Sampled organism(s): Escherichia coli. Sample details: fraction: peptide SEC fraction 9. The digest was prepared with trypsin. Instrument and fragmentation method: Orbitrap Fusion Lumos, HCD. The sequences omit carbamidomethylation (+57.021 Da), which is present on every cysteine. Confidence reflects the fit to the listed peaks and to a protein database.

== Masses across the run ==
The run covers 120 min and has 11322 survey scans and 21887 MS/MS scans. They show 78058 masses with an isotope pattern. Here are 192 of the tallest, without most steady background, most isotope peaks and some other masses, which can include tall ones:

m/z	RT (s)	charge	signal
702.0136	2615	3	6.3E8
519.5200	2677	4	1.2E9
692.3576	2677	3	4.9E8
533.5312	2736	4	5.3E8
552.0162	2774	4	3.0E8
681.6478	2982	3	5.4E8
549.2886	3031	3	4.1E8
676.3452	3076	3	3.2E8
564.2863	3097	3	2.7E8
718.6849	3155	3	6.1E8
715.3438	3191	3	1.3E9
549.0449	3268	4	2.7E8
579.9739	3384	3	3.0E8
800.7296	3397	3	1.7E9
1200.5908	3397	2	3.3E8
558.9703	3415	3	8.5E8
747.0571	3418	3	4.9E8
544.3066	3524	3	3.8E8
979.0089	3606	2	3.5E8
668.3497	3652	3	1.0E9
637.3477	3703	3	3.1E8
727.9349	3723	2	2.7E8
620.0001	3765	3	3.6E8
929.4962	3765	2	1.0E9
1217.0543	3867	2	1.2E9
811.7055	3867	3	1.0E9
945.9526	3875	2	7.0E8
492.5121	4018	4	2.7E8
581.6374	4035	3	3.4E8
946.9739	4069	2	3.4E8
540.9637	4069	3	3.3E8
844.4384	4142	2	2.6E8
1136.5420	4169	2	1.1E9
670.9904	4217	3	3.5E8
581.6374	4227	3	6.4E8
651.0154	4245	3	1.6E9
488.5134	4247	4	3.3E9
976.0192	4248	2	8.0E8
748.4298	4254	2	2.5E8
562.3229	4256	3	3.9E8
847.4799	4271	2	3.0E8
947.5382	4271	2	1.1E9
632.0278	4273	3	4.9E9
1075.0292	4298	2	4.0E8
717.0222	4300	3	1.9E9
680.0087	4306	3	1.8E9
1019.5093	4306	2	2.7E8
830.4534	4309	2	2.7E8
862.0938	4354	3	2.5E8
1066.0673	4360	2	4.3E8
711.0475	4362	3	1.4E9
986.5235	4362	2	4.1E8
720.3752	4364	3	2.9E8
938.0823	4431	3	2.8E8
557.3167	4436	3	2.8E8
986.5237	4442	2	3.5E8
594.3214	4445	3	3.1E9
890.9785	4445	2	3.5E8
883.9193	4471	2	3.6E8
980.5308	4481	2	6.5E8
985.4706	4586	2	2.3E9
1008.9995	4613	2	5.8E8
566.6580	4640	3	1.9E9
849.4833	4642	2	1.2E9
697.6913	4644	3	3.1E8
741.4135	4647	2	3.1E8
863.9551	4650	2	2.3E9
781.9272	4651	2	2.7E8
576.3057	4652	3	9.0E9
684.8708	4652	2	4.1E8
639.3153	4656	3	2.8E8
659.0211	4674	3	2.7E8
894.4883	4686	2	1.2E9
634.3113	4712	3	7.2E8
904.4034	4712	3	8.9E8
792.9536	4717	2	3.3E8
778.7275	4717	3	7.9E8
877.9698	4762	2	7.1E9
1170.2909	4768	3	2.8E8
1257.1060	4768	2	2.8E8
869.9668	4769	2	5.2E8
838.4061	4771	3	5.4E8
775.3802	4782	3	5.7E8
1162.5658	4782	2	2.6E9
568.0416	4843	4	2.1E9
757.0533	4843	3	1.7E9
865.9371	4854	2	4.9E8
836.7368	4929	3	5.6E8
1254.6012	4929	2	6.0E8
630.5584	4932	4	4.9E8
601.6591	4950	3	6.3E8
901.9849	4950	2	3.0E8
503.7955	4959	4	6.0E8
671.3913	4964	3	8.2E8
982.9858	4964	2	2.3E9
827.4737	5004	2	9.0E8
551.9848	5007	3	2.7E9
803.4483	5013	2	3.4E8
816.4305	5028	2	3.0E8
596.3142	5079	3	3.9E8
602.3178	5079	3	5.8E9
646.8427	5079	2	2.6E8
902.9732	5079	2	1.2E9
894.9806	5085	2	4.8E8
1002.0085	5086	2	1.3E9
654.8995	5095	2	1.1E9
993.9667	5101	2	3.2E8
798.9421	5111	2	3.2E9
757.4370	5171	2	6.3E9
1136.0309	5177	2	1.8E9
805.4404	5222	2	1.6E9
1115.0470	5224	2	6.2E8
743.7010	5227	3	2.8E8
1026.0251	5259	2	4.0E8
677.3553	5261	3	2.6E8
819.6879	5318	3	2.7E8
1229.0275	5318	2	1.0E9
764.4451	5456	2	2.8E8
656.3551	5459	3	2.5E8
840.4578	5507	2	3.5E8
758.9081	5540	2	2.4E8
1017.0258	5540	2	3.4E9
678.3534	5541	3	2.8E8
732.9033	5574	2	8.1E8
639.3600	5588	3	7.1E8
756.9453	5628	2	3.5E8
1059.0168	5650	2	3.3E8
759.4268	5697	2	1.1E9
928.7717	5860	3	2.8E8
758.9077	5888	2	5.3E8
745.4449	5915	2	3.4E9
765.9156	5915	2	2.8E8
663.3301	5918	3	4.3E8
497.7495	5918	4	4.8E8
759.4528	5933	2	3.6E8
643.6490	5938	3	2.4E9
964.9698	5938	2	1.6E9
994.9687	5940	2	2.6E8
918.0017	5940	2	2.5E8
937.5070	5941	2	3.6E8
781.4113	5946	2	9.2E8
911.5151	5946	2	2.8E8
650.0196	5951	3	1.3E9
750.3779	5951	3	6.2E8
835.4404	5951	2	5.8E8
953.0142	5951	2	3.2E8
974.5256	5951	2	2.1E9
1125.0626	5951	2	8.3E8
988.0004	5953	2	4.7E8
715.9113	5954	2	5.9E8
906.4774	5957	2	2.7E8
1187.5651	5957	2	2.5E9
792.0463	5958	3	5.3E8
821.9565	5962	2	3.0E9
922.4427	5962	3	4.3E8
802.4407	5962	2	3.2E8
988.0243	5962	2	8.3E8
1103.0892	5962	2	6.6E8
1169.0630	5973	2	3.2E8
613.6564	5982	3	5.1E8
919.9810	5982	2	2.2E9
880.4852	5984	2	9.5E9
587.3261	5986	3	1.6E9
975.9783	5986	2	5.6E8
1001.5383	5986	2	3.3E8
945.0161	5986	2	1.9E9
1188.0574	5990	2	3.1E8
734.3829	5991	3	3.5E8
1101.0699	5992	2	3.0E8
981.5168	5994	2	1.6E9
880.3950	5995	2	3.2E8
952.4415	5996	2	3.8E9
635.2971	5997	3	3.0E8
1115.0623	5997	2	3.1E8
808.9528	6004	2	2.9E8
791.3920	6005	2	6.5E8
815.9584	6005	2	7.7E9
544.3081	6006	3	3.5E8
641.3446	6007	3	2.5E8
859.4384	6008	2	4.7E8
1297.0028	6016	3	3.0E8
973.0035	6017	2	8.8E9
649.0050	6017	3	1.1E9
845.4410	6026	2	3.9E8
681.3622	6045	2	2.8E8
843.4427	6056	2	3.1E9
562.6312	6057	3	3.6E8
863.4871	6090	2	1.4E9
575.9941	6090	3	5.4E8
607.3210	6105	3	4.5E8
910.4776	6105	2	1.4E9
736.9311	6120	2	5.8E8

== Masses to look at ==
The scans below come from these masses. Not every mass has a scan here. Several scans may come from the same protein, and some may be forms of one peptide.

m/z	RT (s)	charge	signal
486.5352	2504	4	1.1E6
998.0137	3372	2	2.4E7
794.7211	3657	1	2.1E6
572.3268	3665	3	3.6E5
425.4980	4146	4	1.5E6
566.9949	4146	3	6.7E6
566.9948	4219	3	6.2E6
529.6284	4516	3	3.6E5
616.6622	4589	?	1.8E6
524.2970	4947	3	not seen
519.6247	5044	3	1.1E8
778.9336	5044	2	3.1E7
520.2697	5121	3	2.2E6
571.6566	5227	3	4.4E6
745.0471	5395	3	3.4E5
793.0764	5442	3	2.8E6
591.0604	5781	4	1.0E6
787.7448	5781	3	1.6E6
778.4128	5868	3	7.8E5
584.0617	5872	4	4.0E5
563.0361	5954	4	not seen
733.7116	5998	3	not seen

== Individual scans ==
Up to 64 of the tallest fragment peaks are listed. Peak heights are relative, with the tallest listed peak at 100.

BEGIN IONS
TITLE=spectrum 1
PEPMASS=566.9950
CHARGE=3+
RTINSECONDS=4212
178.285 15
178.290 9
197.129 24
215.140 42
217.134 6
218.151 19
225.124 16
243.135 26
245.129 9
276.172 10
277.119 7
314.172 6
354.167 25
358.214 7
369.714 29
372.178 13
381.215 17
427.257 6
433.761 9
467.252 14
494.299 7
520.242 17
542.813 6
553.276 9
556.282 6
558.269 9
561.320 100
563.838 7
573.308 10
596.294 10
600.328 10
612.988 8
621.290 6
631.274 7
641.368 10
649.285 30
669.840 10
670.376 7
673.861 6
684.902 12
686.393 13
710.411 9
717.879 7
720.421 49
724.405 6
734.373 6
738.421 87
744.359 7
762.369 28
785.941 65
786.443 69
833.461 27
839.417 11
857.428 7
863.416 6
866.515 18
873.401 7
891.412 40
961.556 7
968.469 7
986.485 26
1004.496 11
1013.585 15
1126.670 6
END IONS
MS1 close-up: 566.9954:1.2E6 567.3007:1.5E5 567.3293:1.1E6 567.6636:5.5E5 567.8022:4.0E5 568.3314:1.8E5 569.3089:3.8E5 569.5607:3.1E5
Peaks accounted for: no ion series assigned
Ranked matches: unidentified

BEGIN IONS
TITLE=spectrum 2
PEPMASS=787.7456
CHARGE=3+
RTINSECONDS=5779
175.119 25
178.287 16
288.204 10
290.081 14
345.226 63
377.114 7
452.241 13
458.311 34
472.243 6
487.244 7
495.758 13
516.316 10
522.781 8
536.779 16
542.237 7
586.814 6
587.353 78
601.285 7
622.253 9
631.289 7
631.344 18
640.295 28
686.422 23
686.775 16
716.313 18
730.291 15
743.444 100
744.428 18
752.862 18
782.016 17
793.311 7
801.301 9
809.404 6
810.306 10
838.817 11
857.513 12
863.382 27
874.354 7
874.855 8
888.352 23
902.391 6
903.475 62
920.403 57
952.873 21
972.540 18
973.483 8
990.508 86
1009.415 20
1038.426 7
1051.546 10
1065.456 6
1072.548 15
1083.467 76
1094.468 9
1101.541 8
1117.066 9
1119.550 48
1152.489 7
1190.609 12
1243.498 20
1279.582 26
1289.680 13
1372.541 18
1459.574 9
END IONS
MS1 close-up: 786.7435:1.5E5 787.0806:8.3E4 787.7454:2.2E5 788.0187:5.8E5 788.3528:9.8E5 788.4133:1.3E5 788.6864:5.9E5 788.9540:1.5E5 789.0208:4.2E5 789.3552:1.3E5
Peaks accounted for: 175.119 [y1 +R] | 288.204 [y2 +I] | 516.316 [y4 +EV] | 631.344 [y5 +D] | 744.428 [y6 +L] | 857.513 [y7 +I] | 972.540 [y8 +D] | 1190.609 [y9 +W[+31.9898]] | 1289.680 [y10 +V] | 1051.546 [y17^2+] | 1117.066 [y18^2+ +M] | 973.483 [b8] | 487.244 [b8^2+] | 1072.548 [b9 +V] | 536.779 [b9^2+] | 752.862 [b12^2+ +VW[+31.9898]D] | 809.404 [b13^2+ +I]
Ranked matches:
1) KMVEREEAVVW[+31.9898]DILDEVIR (strong, 90%)

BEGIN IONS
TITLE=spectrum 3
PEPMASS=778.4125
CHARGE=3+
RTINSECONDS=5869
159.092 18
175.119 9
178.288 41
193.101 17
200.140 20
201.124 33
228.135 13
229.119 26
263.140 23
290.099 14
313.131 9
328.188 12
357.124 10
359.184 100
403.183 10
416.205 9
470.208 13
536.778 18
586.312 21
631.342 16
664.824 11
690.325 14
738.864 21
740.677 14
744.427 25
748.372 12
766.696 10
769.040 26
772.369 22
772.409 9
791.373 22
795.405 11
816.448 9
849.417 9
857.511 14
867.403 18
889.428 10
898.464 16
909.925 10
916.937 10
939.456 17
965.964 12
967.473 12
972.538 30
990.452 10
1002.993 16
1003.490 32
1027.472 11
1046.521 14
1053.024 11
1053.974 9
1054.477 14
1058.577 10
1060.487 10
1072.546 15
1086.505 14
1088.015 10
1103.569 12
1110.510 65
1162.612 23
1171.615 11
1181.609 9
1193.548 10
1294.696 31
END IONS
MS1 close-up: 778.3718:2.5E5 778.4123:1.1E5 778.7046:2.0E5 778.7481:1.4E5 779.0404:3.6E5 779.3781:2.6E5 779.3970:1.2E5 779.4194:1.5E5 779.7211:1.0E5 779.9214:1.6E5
Peaks accounted for: 175.119 [y1 +R] | 631.342 [y5] | 744.427 [y6 +L] | 857.511 [y7 +I] | 972.538 [y8 +D] | 1162.612 [y9 +W[+3.9949]] | 1072.546 [b9] | 536.778 [b9^2+] | 1171.615 [b10 +V] | 586.312 [b10^2+] | 738.864 [b12^2+ +W[+3.9949]D] | 795.405 [b13^2+ +I] | 772.409 [p-H2O^3+] | 159.092 [immonium W]
Ranked matches:
1) KMVEREEAVVW[+3.9949]DILDEVIR (weak, 40%)

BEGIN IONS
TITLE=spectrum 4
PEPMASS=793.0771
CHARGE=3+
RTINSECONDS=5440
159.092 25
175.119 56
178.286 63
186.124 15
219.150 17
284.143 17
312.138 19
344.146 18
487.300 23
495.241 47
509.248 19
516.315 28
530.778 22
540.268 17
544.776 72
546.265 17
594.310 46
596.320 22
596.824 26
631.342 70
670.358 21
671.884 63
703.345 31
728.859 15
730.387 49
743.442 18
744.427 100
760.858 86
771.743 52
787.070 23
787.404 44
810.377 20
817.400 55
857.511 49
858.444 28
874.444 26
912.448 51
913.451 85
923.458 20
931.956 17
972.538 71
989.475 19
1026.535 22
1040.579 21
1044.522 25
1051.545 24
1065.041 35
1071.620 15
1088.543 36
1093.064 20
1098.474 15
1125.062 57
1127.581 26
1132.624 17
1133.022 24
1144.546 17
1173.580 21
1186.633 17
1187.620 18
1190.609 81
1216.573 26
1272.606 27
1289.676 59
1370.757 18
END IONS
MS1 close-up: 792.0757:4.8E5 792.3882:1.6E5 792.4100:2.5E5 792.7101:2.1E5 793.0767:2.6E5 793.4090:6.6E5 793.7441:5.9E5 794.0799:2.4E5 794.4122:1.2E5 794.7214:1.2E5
Against scan 2, this peptide measures about 15.99 Da heavier. Recurring here: scan 2's y4, y5, y6, y7, y8, y9, y10 and y17^2+. Shifted by that mass, divided by the ion's charge: that scan's b8 to 989.475, b8^2+ to 495.241, b9 to 1088.543, b9^2+ to 544.776, b12^2+ to 760.858.
Peaks accounted for: 175.119 [y1 +R] | 516.315 [y4 +EVI] | 631.342 [y5 +D] | 744.427 [y6 +L] | 857.511 [y7 +I] | 972.538 [y8 +D] | 1190.609 [y9 +W[+31.9898]] | 1289.676 [y10 +V] | 1051.545 [y17^2+] | 1125.062 [y18^2+ +M[+15.9949]] | 989.475 [b8] | 495.241 [b8^2+] | 1088.543 [b9 +V] | 544.776 [b9^2+] | 1187.620 [b10 +V] | 594.310 [b10^2+] | 703.345 [b11^2+ +W[+31.9898]] | 760.858 [b12^2+ +D] | 817.400 [b13^2+ +I] | 1173.580 [y9-NH3] | 1093.064 [y18-CH4SO^2+] | 771.743 [p-CH4SO^3+] | 787.070 [p-H2O^3+] | 787.404 [p-NH3^3+] | 344.146 [DEV internal] | 159.092 [immonium W]
Ranked matches:
1) KM[+15.9949]VEREEAVVW[+31.9898]DILDEVIR (strong, 90%)

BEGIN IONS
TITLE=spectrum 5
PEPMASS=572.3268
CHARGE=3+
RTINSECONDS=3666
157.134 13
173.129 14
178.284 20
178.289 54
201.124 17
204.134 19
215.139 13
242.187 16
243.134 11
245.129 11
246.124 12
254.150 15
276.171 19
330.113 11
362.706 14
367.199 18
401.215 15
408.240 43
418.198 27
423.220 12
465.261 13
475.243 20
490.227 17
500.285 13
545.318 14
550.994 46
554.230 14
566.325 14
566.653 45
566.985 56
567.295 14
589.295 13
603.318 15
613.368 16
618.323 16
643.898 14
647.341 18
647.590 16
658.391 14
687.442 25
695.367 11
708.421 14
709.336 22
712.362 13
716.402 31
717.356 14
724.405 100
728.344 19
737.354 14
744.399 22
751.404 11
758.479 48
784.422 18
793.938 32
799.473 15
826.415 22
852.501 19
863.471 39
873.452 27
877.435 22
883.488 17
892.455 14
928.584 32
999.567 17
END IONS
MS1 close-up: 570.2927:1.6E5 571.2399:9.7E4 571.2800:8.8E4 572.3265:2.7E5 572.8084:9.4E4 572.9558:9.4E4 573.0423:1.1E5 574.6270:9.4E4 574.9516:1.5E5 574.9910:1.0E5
Peaks accounted for: 204.134 [y2 +GK] | 367.199 [y3 +Y] | 724.405 [y6 +PFI] | 362.706 [y6^2+] | 852.501 [y7 +K] | 999.567 [y8 +F] | 500.285 [y8^2+] | 793.938 [y13^2+] | 603.318 [b5] | 716.402 [b6 +L] | 863.471 [b7 +F] | 799.473 [b7-CH4SO] | 550.994 [p-CH4SO^3+] | 566.325 [p-H2O^3+] | 566.653 [p-NH3^3+] | 566.985 [p-NH3^3+ 13C]
Ranked matches:
1) KM[+15.9949]ALE[+14.0157]LFKPFIYGK (strong, 85%)

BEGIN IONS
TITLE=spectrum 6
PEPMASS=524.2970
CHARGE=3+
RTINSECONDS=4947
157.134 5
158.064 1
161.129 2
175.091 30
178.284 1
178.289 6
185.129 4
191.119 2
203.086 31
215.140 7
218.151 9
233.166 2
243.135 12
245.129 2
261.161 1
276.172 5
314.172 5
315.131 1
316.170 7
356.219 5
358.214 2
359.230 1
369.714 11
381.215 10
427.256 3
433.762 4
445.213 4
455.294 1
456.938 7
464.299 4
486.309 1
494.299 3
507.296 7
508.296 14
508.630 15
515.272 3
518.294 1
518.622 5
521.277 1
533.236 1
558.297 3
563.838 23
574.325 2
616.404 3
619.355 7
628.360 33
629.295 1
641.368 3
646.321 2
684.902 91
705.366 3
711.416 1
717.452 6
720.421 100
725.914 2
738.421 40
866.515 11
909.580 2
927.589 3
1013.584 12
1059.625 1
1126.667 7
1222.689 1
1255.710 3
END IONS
Peaks accounted for: no ion series assigned
Ranked matches: unassigned

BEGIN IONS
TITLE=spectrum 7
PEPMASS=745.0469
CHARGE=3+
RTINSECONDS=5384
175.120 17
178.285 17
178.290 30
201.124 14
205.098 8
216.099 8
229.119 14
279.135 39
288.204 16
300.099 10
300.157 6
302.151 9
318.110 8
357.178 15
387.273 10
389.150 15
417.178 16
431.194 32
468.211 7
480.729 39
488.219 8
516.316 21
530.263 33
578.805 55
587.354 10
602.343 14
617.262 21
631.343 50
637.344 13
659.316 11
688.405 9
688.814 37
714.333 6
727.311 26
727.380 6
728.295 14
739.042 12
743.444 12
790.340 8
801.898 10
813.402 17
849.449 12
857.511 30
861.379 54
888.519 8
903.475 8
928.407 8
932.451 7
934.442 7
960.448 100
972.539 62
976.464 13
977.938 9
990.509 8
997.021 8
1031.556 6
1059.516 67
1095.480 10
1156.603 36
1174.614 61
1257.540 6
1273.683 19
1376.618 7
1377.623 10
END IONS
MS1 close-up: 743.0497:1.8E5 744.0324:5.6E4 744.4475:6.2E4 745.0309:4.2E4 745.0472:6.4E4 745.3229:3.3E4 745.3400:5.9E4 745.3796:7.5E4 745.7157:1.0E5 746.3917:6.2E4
Compared with scan 4, this peptide measures about 144.09 Da lighter. Shared peaks include that scan's y1, y4, y5, y7 and y8. Moved by the same mass, divided by the ion's charge: that scan's b12^2+ to 688.814 (b11^2+ here).
Peaks accounted for: 175.120 [y1 +R] | 288.204 [y2 +I] | 387.273 [y3 +V] | 516.316 [y4 +E] | 631.343 [y5 +D] | 857.511 [y7 +IL] | 972.539 [y8 +D] | 1174.614 [y9 +W[+15.9949]] | 1273.683 [y10 +V] | 637.344 [y10^2+] | 790.340 [b6] | 861.379 [b7 +A] | 431.194 [b7^2+] | 960.448 [b8 +V] | 480.729 [b8^2+] | 1059.516 [b9 +V] | 530.263 [b9^2+] | 1376.618 [b11 +W[+15.9949]D] | 688.814 [b11^2+] | 801.898 [b13^2+ +IL] | 1156.603 [y9-H2O] | 578.805 [y9-H2O^2+] | 932.451 [a8] | 739.042 [p-H2O^3+] | 201.124 [VE-CO internal] | 229.119 [VE internal] | 300.157 [EAV internal] | 302.151 [VW[+15.9949] internal] | 318.110 [W[+15.9949]D internal] | 417.178 [VW[+15.9949]D internal] | 1377.623 [b11 13C]
Ranked matches:
1) M[+15.9949]VEREEAVVW[+15.9949]DILDEVIR (strong, 90%)

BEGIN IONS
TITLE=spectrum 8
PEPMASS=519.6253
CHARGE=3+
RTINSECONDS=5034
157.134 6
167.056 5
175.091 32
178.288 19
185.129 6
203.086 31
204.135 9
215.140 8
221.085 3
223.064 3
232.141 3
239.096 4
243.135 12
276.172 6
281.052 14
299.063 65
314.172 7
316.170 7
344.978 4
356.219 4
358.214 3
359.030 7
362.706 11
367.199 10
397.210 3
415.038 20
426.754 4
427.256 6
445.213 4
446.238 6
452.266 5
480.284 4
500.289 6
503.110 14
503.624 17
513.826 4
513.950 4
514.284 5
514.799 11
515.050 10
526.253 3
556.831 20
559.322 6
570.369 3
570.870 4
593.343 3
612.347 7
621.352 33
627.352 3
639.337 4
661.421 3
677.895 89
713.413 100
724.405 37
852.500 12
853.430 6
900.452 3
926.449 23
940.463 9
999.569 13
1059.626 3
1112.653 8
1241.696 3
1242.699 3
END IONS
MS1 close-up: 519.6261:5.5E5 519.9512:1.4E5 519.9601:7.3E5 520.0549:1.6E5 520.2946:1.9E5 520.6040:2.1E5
Relative to scan 5, this peptide measures about 158.10 Da lighter. Recurring here: scan 5's y2, y3, y6, y6^2+, y7, y8 and y8^2+. Moved by the same mass: scan 5's b5 to 445.213 (b4 here).
Peaks accounted for: 204.135 [y2 +GK] | 367.199 [y3 +Y] | 480.284 [y4 +I] | 627.352 [y5 +F] | 724.405 [y6 +P] | 362.706 [y6^2+] | 852.500 [y7 +K] | 426.754 [y7^2+] | 999.569 [y8 +F] | 500.289 [y8^2+] | 1112.653 [y9 +L] | 556.831 [y9^2+] | 1241.696 [y10 +E] | 621.352 [y10^2+] | 677.895 [y11^2+ +L] | 452.266 [y11^3+] | 713.413 [y12^2+ +A] | 203.086 [b2 +MA] | 316.170 [b3 +L] | 445.213 [b4 +E] | 612.347 [y10-H2O^2+] | 175.091 [a2] | 513.950 [p-NH3^3+] | 157.134 [AL-CO internal] | 185.129 [AL internal] | 215.140 [LE-CO internal] | 243.135 [LE internal] | 276.172 [FK internal] | 314.172 [ALE internal] | 356.219 [LEL internal] | 358.214 [PFI internal] | 427.256 [ALEL internal] | 514.284 [p-NH3^3+ 13C] | 1242.699 [y10 13C]
Ranked matches:
1) MALELFKPFIYGK (very strong, 99%)

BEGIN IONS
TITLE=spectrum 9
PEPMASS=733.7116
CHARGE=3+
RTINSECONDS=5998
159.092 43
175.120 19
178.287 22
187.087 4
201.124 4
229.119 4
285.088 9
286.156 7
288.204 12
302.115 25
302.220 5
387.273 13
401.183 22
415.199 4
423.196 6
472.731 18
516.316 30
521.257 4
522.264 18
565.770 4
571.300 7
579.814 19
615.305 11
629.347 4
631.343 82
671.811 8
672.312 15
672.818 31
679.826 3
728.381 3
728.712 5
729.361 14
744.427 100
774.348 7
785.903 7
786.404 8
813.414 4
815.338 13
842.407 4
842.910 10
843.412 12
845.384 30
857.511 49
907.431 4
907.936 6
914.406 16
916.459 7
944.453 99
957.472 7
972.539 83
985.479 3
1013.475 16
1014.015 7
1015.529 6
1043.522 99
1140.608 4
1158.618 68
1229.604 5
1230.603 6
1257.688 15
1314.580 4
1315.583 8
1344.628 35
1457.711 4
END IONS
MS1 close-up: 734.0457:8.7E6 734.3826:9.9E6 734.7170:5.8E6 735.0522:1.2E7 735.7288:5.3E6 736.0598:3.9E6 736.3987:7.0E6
Peaks accounted for: 175.120 [y1 +R] | 288.204 [y2 +I] | 387.273 [y3 +V] | 516.316 [y4 +E] | 631.343 [y5 +D] | 744.427 [y6 +L] | 857.511 [y7 +I] | 972.539 [y8 +D] | 1158.618 [y9 +W] | 579.814 [y9^2+] | 1257.688 [y10 +V] | 629.347 [y10^2+] | 521.257 [b9^2+] | 671.811 [b11^2+ +WD] | 842.407 [b14^2+ +ILD] | 1140.608 [y9-H2O] | 571.300 [y9-NH3^2+] | 201.124 [VE-CO internal] | 229.119 [VE internal] | 286.156 [VW internal] | 302.115 [WD internal] | 401.183 [VWD internal] | 415.199 [WDI internal] | 159.092 [immonium W]
Ranked matches:
1) M[+15.9949]VERE[-18.0106]EAVVWDILDEVIR (very weak, 30%)
2) M[+15.9949]VEREE[-18.0106]AVVWDILDEVIR (very weak, 30%)
3) M[+15.9949]VE[-18.0106]REEAVVWDILDEVIR (very weak, 30%)

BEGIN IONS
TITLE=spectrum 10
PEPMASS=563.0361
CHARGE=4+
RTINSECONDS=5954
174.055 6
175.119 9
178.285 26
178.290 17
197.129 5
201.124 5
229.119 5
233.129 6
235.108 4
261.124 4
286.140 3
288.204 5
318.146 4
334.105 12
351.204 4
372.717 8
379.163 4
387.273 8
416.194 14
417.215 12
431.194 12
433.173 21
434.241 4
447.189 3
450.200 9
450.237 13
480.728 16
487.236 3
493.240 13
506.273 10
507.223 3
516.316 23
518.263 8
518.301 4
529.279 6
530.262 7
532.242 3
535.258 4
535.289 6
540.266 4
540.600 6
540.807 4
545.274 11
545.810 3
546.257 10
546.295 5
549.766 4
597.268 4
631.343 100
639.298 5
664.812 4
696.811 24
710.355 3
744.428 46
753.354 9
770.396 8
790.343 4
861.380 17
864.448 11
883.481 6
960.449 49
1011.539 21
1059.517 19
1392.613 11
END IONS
Compared with scan 7, this peptide measures about 16.00 Da heavier. The peaks in common include scan 7's b8^2+, b9, b9^2+, y1, y2, y3, y4 and y5. Shifted by that mass, divided by the ion's charge: that scan's b11 to 1392.613, b11^2+ to 696.811.
Peaks accounted for: 175.119 [y1 +R] | 288.204 [y2 +I] | 387.273 [y3 +V] | 516.316 [y4 +E] | 631.343 [y5 +D] | 744.428 [y6 +L] | 372.717 [y6^2+] | 790.343 [b6] | 861.380 [b7 +A] | 431.194 [b7^2+] | 960.449 [b8 +V] | 480.728 [b8^2+] | 1059.517 [b9 +V] | 530.262 [b9^2+] | 639.298 [b10^2+ +W[+31.9898]] | 1392.613 [b11 +D] | 696.811 [b11^2+] | 753.354 [b12^2+ +I] | 201.124 [VE-CO internal] | 229.119 [VE internal] | 318.146 [VW[+31.9898] internal] | 334.105 [W[+31.9898]D internal] | 417.215 [VVW[+31.9898] internal] | 433.173 [VW[+31.9898]D internal] | 447.189 [W[+31.9898]DI internal] | 532.242 [VVW[+31.9898]D internal] | 546.257 [VW[+31.9898]DI internal]
Ranked matches:
1) M[+15.9949]VEREEAVVW[+31.9898]DILDEVIR (strong, 90%)

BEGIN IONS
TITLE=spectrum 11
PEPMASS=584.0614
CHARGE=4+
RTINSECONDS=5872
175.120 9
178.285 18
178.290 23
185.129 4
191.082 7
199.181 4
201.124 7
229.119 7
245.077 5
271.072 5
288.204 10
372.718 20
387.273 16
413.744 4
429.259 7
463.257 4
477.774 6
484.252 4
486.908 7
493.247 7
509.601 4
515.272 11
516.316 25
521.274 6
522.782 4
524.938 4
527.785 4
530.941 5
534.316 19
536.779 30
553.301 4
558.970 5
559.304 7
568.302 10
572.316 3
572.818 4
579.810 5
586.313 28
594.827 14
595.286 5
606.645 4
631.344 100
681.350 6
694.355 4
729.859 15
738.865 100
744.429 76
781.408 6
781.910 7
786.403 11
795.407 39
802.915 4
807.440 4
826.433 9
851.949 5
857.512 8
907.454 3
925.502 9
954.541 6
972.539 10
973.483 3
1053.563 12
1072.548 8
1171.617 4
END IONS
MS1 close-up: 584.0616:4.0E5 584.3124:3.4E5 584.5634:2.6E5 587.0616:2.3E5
Compared with scan 2, the neutral mass is about 28.00 Da lighter. The peaks in common include that scan's b9^2+, y1, y2, y4, y5, y6, y7 and y8. Shifted by that mass, divided by the ion's charge: scan 2's b12^2+ to 738.865, b13^2+ to 795.407.
Peaks accounted for: 175.120 [y1 +R] | 288.204 [y2 +I] | 387.273 [y3 +V] | 516.316 [y4 +E] | 631.344 [y5 +D] | 744.429 [y6 +L] | 372.718 [y6^2+] | 857.512 [y7 +I] | 429.259 [y7^2+] | 972.539 [y8 +D] | 973.483 [b8] | 1072.548 [b9 +V] | 536.779 [b9^2+] | 1171.617 [b10 +V] | 586.313 [b10^2+] | 681.350 [b11^2+ +W[+3.9949]] | 738.865 [b12^2+ +D] | 795.407 [b13^2+ +I] | 851.949 [b14^2+ +L] | 568.302 [b14^3+] | 606.645 [b15^3+ +D] | 729.859 [b12-H2O^2+] | 786.403 [b13-H2O^2+] | 579.810 [p-NH3^4+] | 201.124 [VE-CO internal] | 229.119 [VE internal] | 245.077 [DE internal]
Ranked matches:
1) KMVEREEAVVW[+3.9949]DILDEVIR (strong, 90%)

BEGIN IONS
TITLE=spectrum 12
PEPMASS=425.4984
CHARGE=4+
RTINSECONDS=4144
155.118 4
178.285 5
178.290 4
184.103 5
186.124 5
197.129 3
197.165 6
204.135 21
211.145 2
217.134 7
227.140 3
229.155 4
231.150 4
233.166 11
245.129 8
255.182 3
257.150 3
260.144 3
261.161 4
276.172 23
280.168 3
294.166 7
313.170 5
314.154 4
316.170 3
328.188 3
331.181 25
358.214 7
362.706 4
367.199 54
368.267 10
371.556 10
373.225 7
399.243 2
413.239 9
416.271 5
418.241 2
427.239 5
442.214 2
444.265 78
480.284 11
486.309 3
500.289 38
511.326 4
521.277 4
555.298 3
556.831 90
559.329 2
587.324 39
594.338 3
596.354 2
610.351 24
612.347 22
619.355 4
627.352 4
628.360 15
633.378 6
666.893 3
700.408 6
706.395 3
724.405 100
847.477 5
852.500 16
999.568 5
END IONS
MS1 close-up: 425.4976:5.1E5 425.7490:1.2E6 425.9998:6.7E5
Relative to scan 5, the neutral mass is about 15.99 Da lighter. Recurring here: scan 5's y2, y3, y6, y6^2+, y7, y8 and y8^2+. Shifted by that mass: that scan's b5 to 587.324, b6 to 700.408, b7 to 847.477.
Peaks accounted for: 204.135 [y2 +GK] | 367.199 [y3 +Y] | 184.103 [y3^2+] | 480.284 [y4 +I] | 627.352 [y5 +F] | 724.405 [y6 +P] | 362.706 [y6^2+] | 852.500 [y7 +K] | 999.568 [y8 +F] | 500.289 [y8^2+] | 556.831 [y9^2+ +L] | 371.556 [y9^3+] | 628.360 [y10^2+ +E[+14.0157]] | 260.144 [b2 +KM] | 331.181 [b3 +A] | 444.265 [b4 +L] | 587.324 [b5 +E[+14.0157]] | 294.166 [b5^2+] | 700.408 [b6 +L] | 847.477 [b7 +F] | 358.214 [b9^3+ +KP] | 610.351 [b10^2+ +F] | 666.893 [b11^2+ +I] | 186.124 [y2-H2O] | 418.241 [y7-NH3^2+] | 619.355 [y10-H2O^2+] | 313.170 [b3-H2O] | 314.154 [b3-NH3] | 427.239 [b4-NH3] | 416.271 [a4] | 559.329 [a5] | 217.134 [PF-CO internal] | 229.155 [LE[+14.0157]-CO internal] | 233.166 [LF-CO internal] | 245.129 [PF internal] | 257.150 [LE[+14.0157] internal] | 261.161 [LF internal] | 276.172 [FK internal] | 316.170 [MAL internal] | 328.188 [ALE[+14.0157] internal] | 373.225 [FKP internal] | 486.309 [LFKP internal] | 521.277 [PFIY internal]
Ranked matches:
1) KMALE[+14.0157]LFKPFIYGK (strong, 90%)

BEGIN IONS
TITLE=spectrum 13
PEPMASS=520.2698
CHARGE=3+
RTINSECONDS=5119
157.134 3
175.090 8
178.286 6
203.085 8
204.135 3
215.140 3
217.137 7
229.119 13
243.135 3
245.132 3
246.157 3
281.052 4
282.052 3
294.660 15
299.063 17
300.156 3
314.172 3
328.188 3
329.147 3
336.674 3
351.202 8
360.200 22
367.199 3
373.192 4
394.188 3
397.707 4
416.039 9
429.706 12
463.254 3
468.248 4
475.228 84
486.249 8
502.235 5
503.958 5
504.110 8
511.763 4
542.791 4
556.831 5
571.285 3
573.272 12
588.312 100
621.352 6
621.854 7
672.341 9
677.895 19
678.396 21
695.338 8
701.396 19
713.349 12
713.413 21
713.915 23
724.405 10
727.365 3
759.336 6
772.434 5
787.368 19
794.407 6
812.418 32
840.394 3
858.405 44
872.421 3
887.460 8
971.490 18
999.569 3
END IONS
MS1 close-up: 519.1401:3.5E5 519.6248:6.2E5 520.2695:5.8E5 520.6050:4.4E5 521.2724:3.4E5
Peaks accounted for: 246.157 [y2 +GR[+14.0157]] | 360.200 [y3 +N] | 475.228 [y4 +D] | 588.312 [y5 +L] | 294.660 [y5^2+] | 701.396 [y6 +L] | 351.202 [y6^2+] | 772.434 [y7 +A] | 887.460 [y8 +D] | 245.132 [b2 +ML] | 373.192 [b3 +Q] | 502.235 [b4 +E] | 573.272 [b5 +A] | 672.341 [b6 +V] | 787.368 [b7 +D] | 858.405 [b8 +A] | 971.490 [b9 +L] | 571.285 [y5-NH3] | 840.394 [b8-H2O] | 217.137 [a2] | 229.119 [LD internal] | 300.156 [EAV internal] | 329.147 [QEA internal]
Ranked matches:
1) MLQEAVDALLDNGR[+14.0157] (strong, 85%)

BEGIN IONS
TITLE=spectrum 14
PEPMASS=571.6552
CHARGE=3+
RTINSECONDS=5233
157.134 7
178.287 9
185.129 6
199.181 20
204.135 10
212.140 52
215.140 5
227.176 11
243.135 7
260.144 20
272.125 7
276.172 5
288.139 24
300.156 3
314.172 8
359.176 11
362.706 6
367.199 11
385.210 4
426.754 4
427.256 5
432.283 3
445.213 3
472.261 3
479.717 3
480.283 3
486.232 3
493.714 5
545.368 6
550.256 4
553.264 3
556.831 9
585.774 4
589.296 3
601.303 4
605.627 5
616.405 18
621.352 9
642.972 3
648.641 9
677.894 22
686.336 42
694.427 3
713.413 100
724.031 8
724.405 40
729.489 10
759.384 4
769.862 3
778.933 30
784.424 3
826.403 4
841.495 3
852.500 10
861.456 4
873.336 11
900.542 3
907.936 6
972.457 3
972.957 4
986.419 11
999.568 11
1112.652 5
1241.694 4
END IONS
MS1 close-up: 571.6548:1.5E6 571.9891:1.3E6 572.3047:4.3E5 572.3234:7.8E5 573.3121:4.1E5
Against scan 12, the neutral mass is about 13.98 Da heavier. Shared peaks include scan 12's y2, y3, y4, y6, y6^2+, y7, y8 and y9^2+. Moved by the same mass: that scan's b5 to 601.303, b7 to 861.456.
Peaks accounted for: 204.135 [y2 +GK] | 367.199 [y3 +Y] | 480.283 [y4 +I] | 724.405 [y6 +PF] | 362.706 [y6^2+] | 852.500 [y7 +K] | 426.754 [y7^2+] | 999.568 [y8 +F] | 1112.652 [y9 +L] | 556.831 [y9^2+] | 1241.694 [y10 +E] | 621.352 [y10^2+] | 677.894 [y11^2+ +L] | 713.413 [y12^2+ +A] | 778.933 [y13^2+ +M] | 288.139 [b2 +K[+27.9949]M] | 359.176 [b3 +A] | 472.261 [b4 +L] | 601.303 [b5 +E] | 861.456 [b7 +LF] | 260.144 [a2] | 157.134 [AL-CO internal] | 185.129 [AL internal] | 215.140 [LE-CO internal] | 243.135 [LE internal] | 276.172 [FK internal] | 314.172 [ALE internal] | 427.256 [ALEL internal] | 445.213 [MALE internal]
Ranked matches:
1) K[+27.9949]MALELFKPFIYGK (strong, 90%)

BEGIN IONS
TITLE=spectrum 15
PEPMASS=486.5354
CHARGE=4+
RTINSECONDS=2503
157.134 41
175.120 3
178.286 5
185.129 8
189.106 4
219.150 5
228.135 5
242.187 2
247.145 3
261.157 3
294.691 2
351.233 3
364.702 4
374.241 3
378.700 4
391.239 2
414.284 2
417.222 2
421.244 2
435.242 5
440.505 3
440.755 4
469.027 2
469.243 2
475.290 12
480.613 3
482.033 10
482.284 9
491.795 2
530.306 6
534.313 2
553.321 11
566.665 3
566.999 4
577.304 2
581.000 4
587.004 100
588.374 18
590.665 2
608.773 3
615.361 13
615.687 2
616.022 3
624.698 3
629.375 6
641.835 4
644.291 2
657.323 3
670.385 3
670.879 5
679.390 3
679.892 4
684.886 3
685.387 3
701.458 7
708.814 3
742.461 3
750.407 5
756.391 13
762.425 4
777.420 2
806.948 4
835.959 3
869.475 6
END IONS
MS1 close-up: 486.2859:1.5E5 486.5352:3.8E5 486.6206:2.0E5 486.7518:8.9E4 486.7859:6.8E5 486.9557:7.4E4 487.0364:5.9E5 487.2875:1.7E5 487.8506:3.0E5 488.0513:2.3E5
Peaks accounted for: 391.239 [y3 +MIK] | 577.304 [y5 +AD] | 777.420 [y7 +SL] | 534.313 [y14^3+] | 553.321 [y15^3+ +G] | 587.004 [y16^3+ +T] | 440.505 [y16^4+] | 624.698 [y17^3+ +I] | 185.129 [b2 +AI] | 242.187 [y2-H2O] | 157.134 [a2] | 482.033 [p-H2O^4+] | 440.755 [y16^4+ 13C] | 482.284 [p-H2O^4+ 13C]
Ranked matches:
1) AITGSNKRPLKSLADMIK (strong, 90%)

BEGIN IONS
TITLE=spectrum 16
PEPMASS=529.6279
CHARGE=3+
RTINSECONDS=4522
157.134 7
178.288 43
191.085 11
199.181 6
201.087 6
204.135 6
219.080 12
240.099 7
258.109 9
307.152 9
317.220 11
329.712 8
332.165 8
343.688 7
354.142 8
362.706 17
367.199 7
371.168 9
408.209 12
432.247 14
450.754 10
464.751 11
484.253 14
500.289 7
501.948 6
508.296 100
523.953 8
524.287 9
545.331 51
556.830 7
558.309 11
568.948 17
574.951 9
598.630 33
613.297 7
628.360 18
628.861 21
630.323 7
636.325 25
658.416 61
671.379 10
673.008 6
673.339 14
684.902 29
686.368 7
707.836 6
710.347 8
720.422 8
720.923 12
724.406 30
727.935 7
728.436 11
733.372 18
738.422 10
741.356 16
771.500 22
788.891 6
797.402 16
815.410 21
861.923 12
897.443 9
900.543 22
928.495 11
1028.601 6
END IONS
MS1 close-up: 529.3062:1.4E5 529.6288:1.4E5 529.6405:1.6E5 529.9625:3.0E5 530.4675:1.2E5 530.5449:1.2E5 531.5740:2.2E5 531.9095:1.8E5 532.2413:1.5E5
Compared with scan 5, this peptide measures about 128.10 Da lighter. Shared peaks include scan 5's y2, y3, y6, y6^2+ and y8^2+.
Peaks accounted for: 204.135 [y2 +GK] | 367.199 [y3 +Y] | 724.406 [y6 +PFI] | 362.706 [y6^2+] | 500.289 [y8^2+ +FK] | 556.830 [y9^2+ +L] | 628.360 [y10^2+ +E[+14.0157]] | 684.902 [y11^2+ +L] | 720.422 [y12^2+ +A] | 219.080 [b2 +M[+15.9949]A] | 332.165 [b3 +L] | 671.379 [b6-CH4SO] | 191.085 [a2] | 508.296 [p-CH4SO^3+] | 523.953 [p-NH3^3+] | 524.287 [p-NH3^3+ 13C] | 628.861 [y10^2+ 13C] | 720.923 [y12^2+ 13C]
Ranked matches:
1) M[+15.9949]ALE[+14.0157]LFKPFIYGK (strong, 90%)

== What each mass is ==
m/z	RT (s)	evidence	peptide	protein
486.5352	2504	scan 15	AITGSNKRPLKSLADMIK	rpoC
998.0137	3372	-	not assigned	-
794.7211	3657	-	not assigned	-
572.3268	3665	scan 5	KM[+15.9949]ALE[+14.0157]LFKPFIYGK	rpoC
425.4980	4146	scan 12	KMALE[+14.0157]LFKPFIYGK	rpoC
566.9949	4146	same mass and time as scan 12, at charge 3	KMALE[+14.0157]LFKPFIYGK	rpoC
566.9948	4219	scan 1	not assigned	-
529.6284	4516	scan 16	M[+15.9949]ALE[+14.0157]LFKPFIYGK	rpoC
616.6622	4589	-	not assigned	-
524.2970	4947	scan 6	not assigned	-
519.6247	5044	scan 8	MALELFKPFIYGK	rpoC
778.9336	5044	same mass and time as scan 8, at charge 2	MALELFKPFIYGK	rpoC
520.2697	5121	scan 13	MLQEAVDALLDNGR[+14.0157]	rpoC
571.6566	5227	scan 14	K[+27.9949]MALELFKPFIYGK	rpoC
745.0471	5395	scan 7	M[+15.9949]VEREEAVVW[+15.9949]DILDEVIR	rpoC
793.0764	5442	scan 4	KM[+15.9949]VEREEAVVW[+31.9898]DILDEVIR	rpoC
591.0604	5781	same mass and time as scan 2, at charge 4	KMVEREEAVVW[+31.9898]DILDEVIR	rpoC
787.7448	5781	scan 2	KMVEREEAVVW[+31.9898]DILDEVIR	rpoC
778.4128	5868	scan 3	KMVEREEAVVW[+3.9949]DILDEVIR (only a guess)	rpoC, if the peptide is right
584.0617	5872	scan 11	KMVEREEAVVW[+3.9949]DILDEVIR	rpoC
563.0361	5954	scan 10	M[+15.9949]VEREEAVVW[+31.9898]DILDEVIR	rpoC
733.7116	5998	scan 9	M[+15.9949]VERE[-18.0106]EAVVWDILDEVIR (site uncertain)	rpoC

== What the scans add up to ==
- Scans 2, 4, 5, 7, 8, 9, 10, 11, 12, 13, 14, 15 and 16: 6 peptides of DNA-directed RNA polymerase subunit beta' (rpoC, P0A8T8). These scans cover residues 298-311, 315-332, 371-384 and 399-417 of its 1407 residues. Scan 3 may belong here too.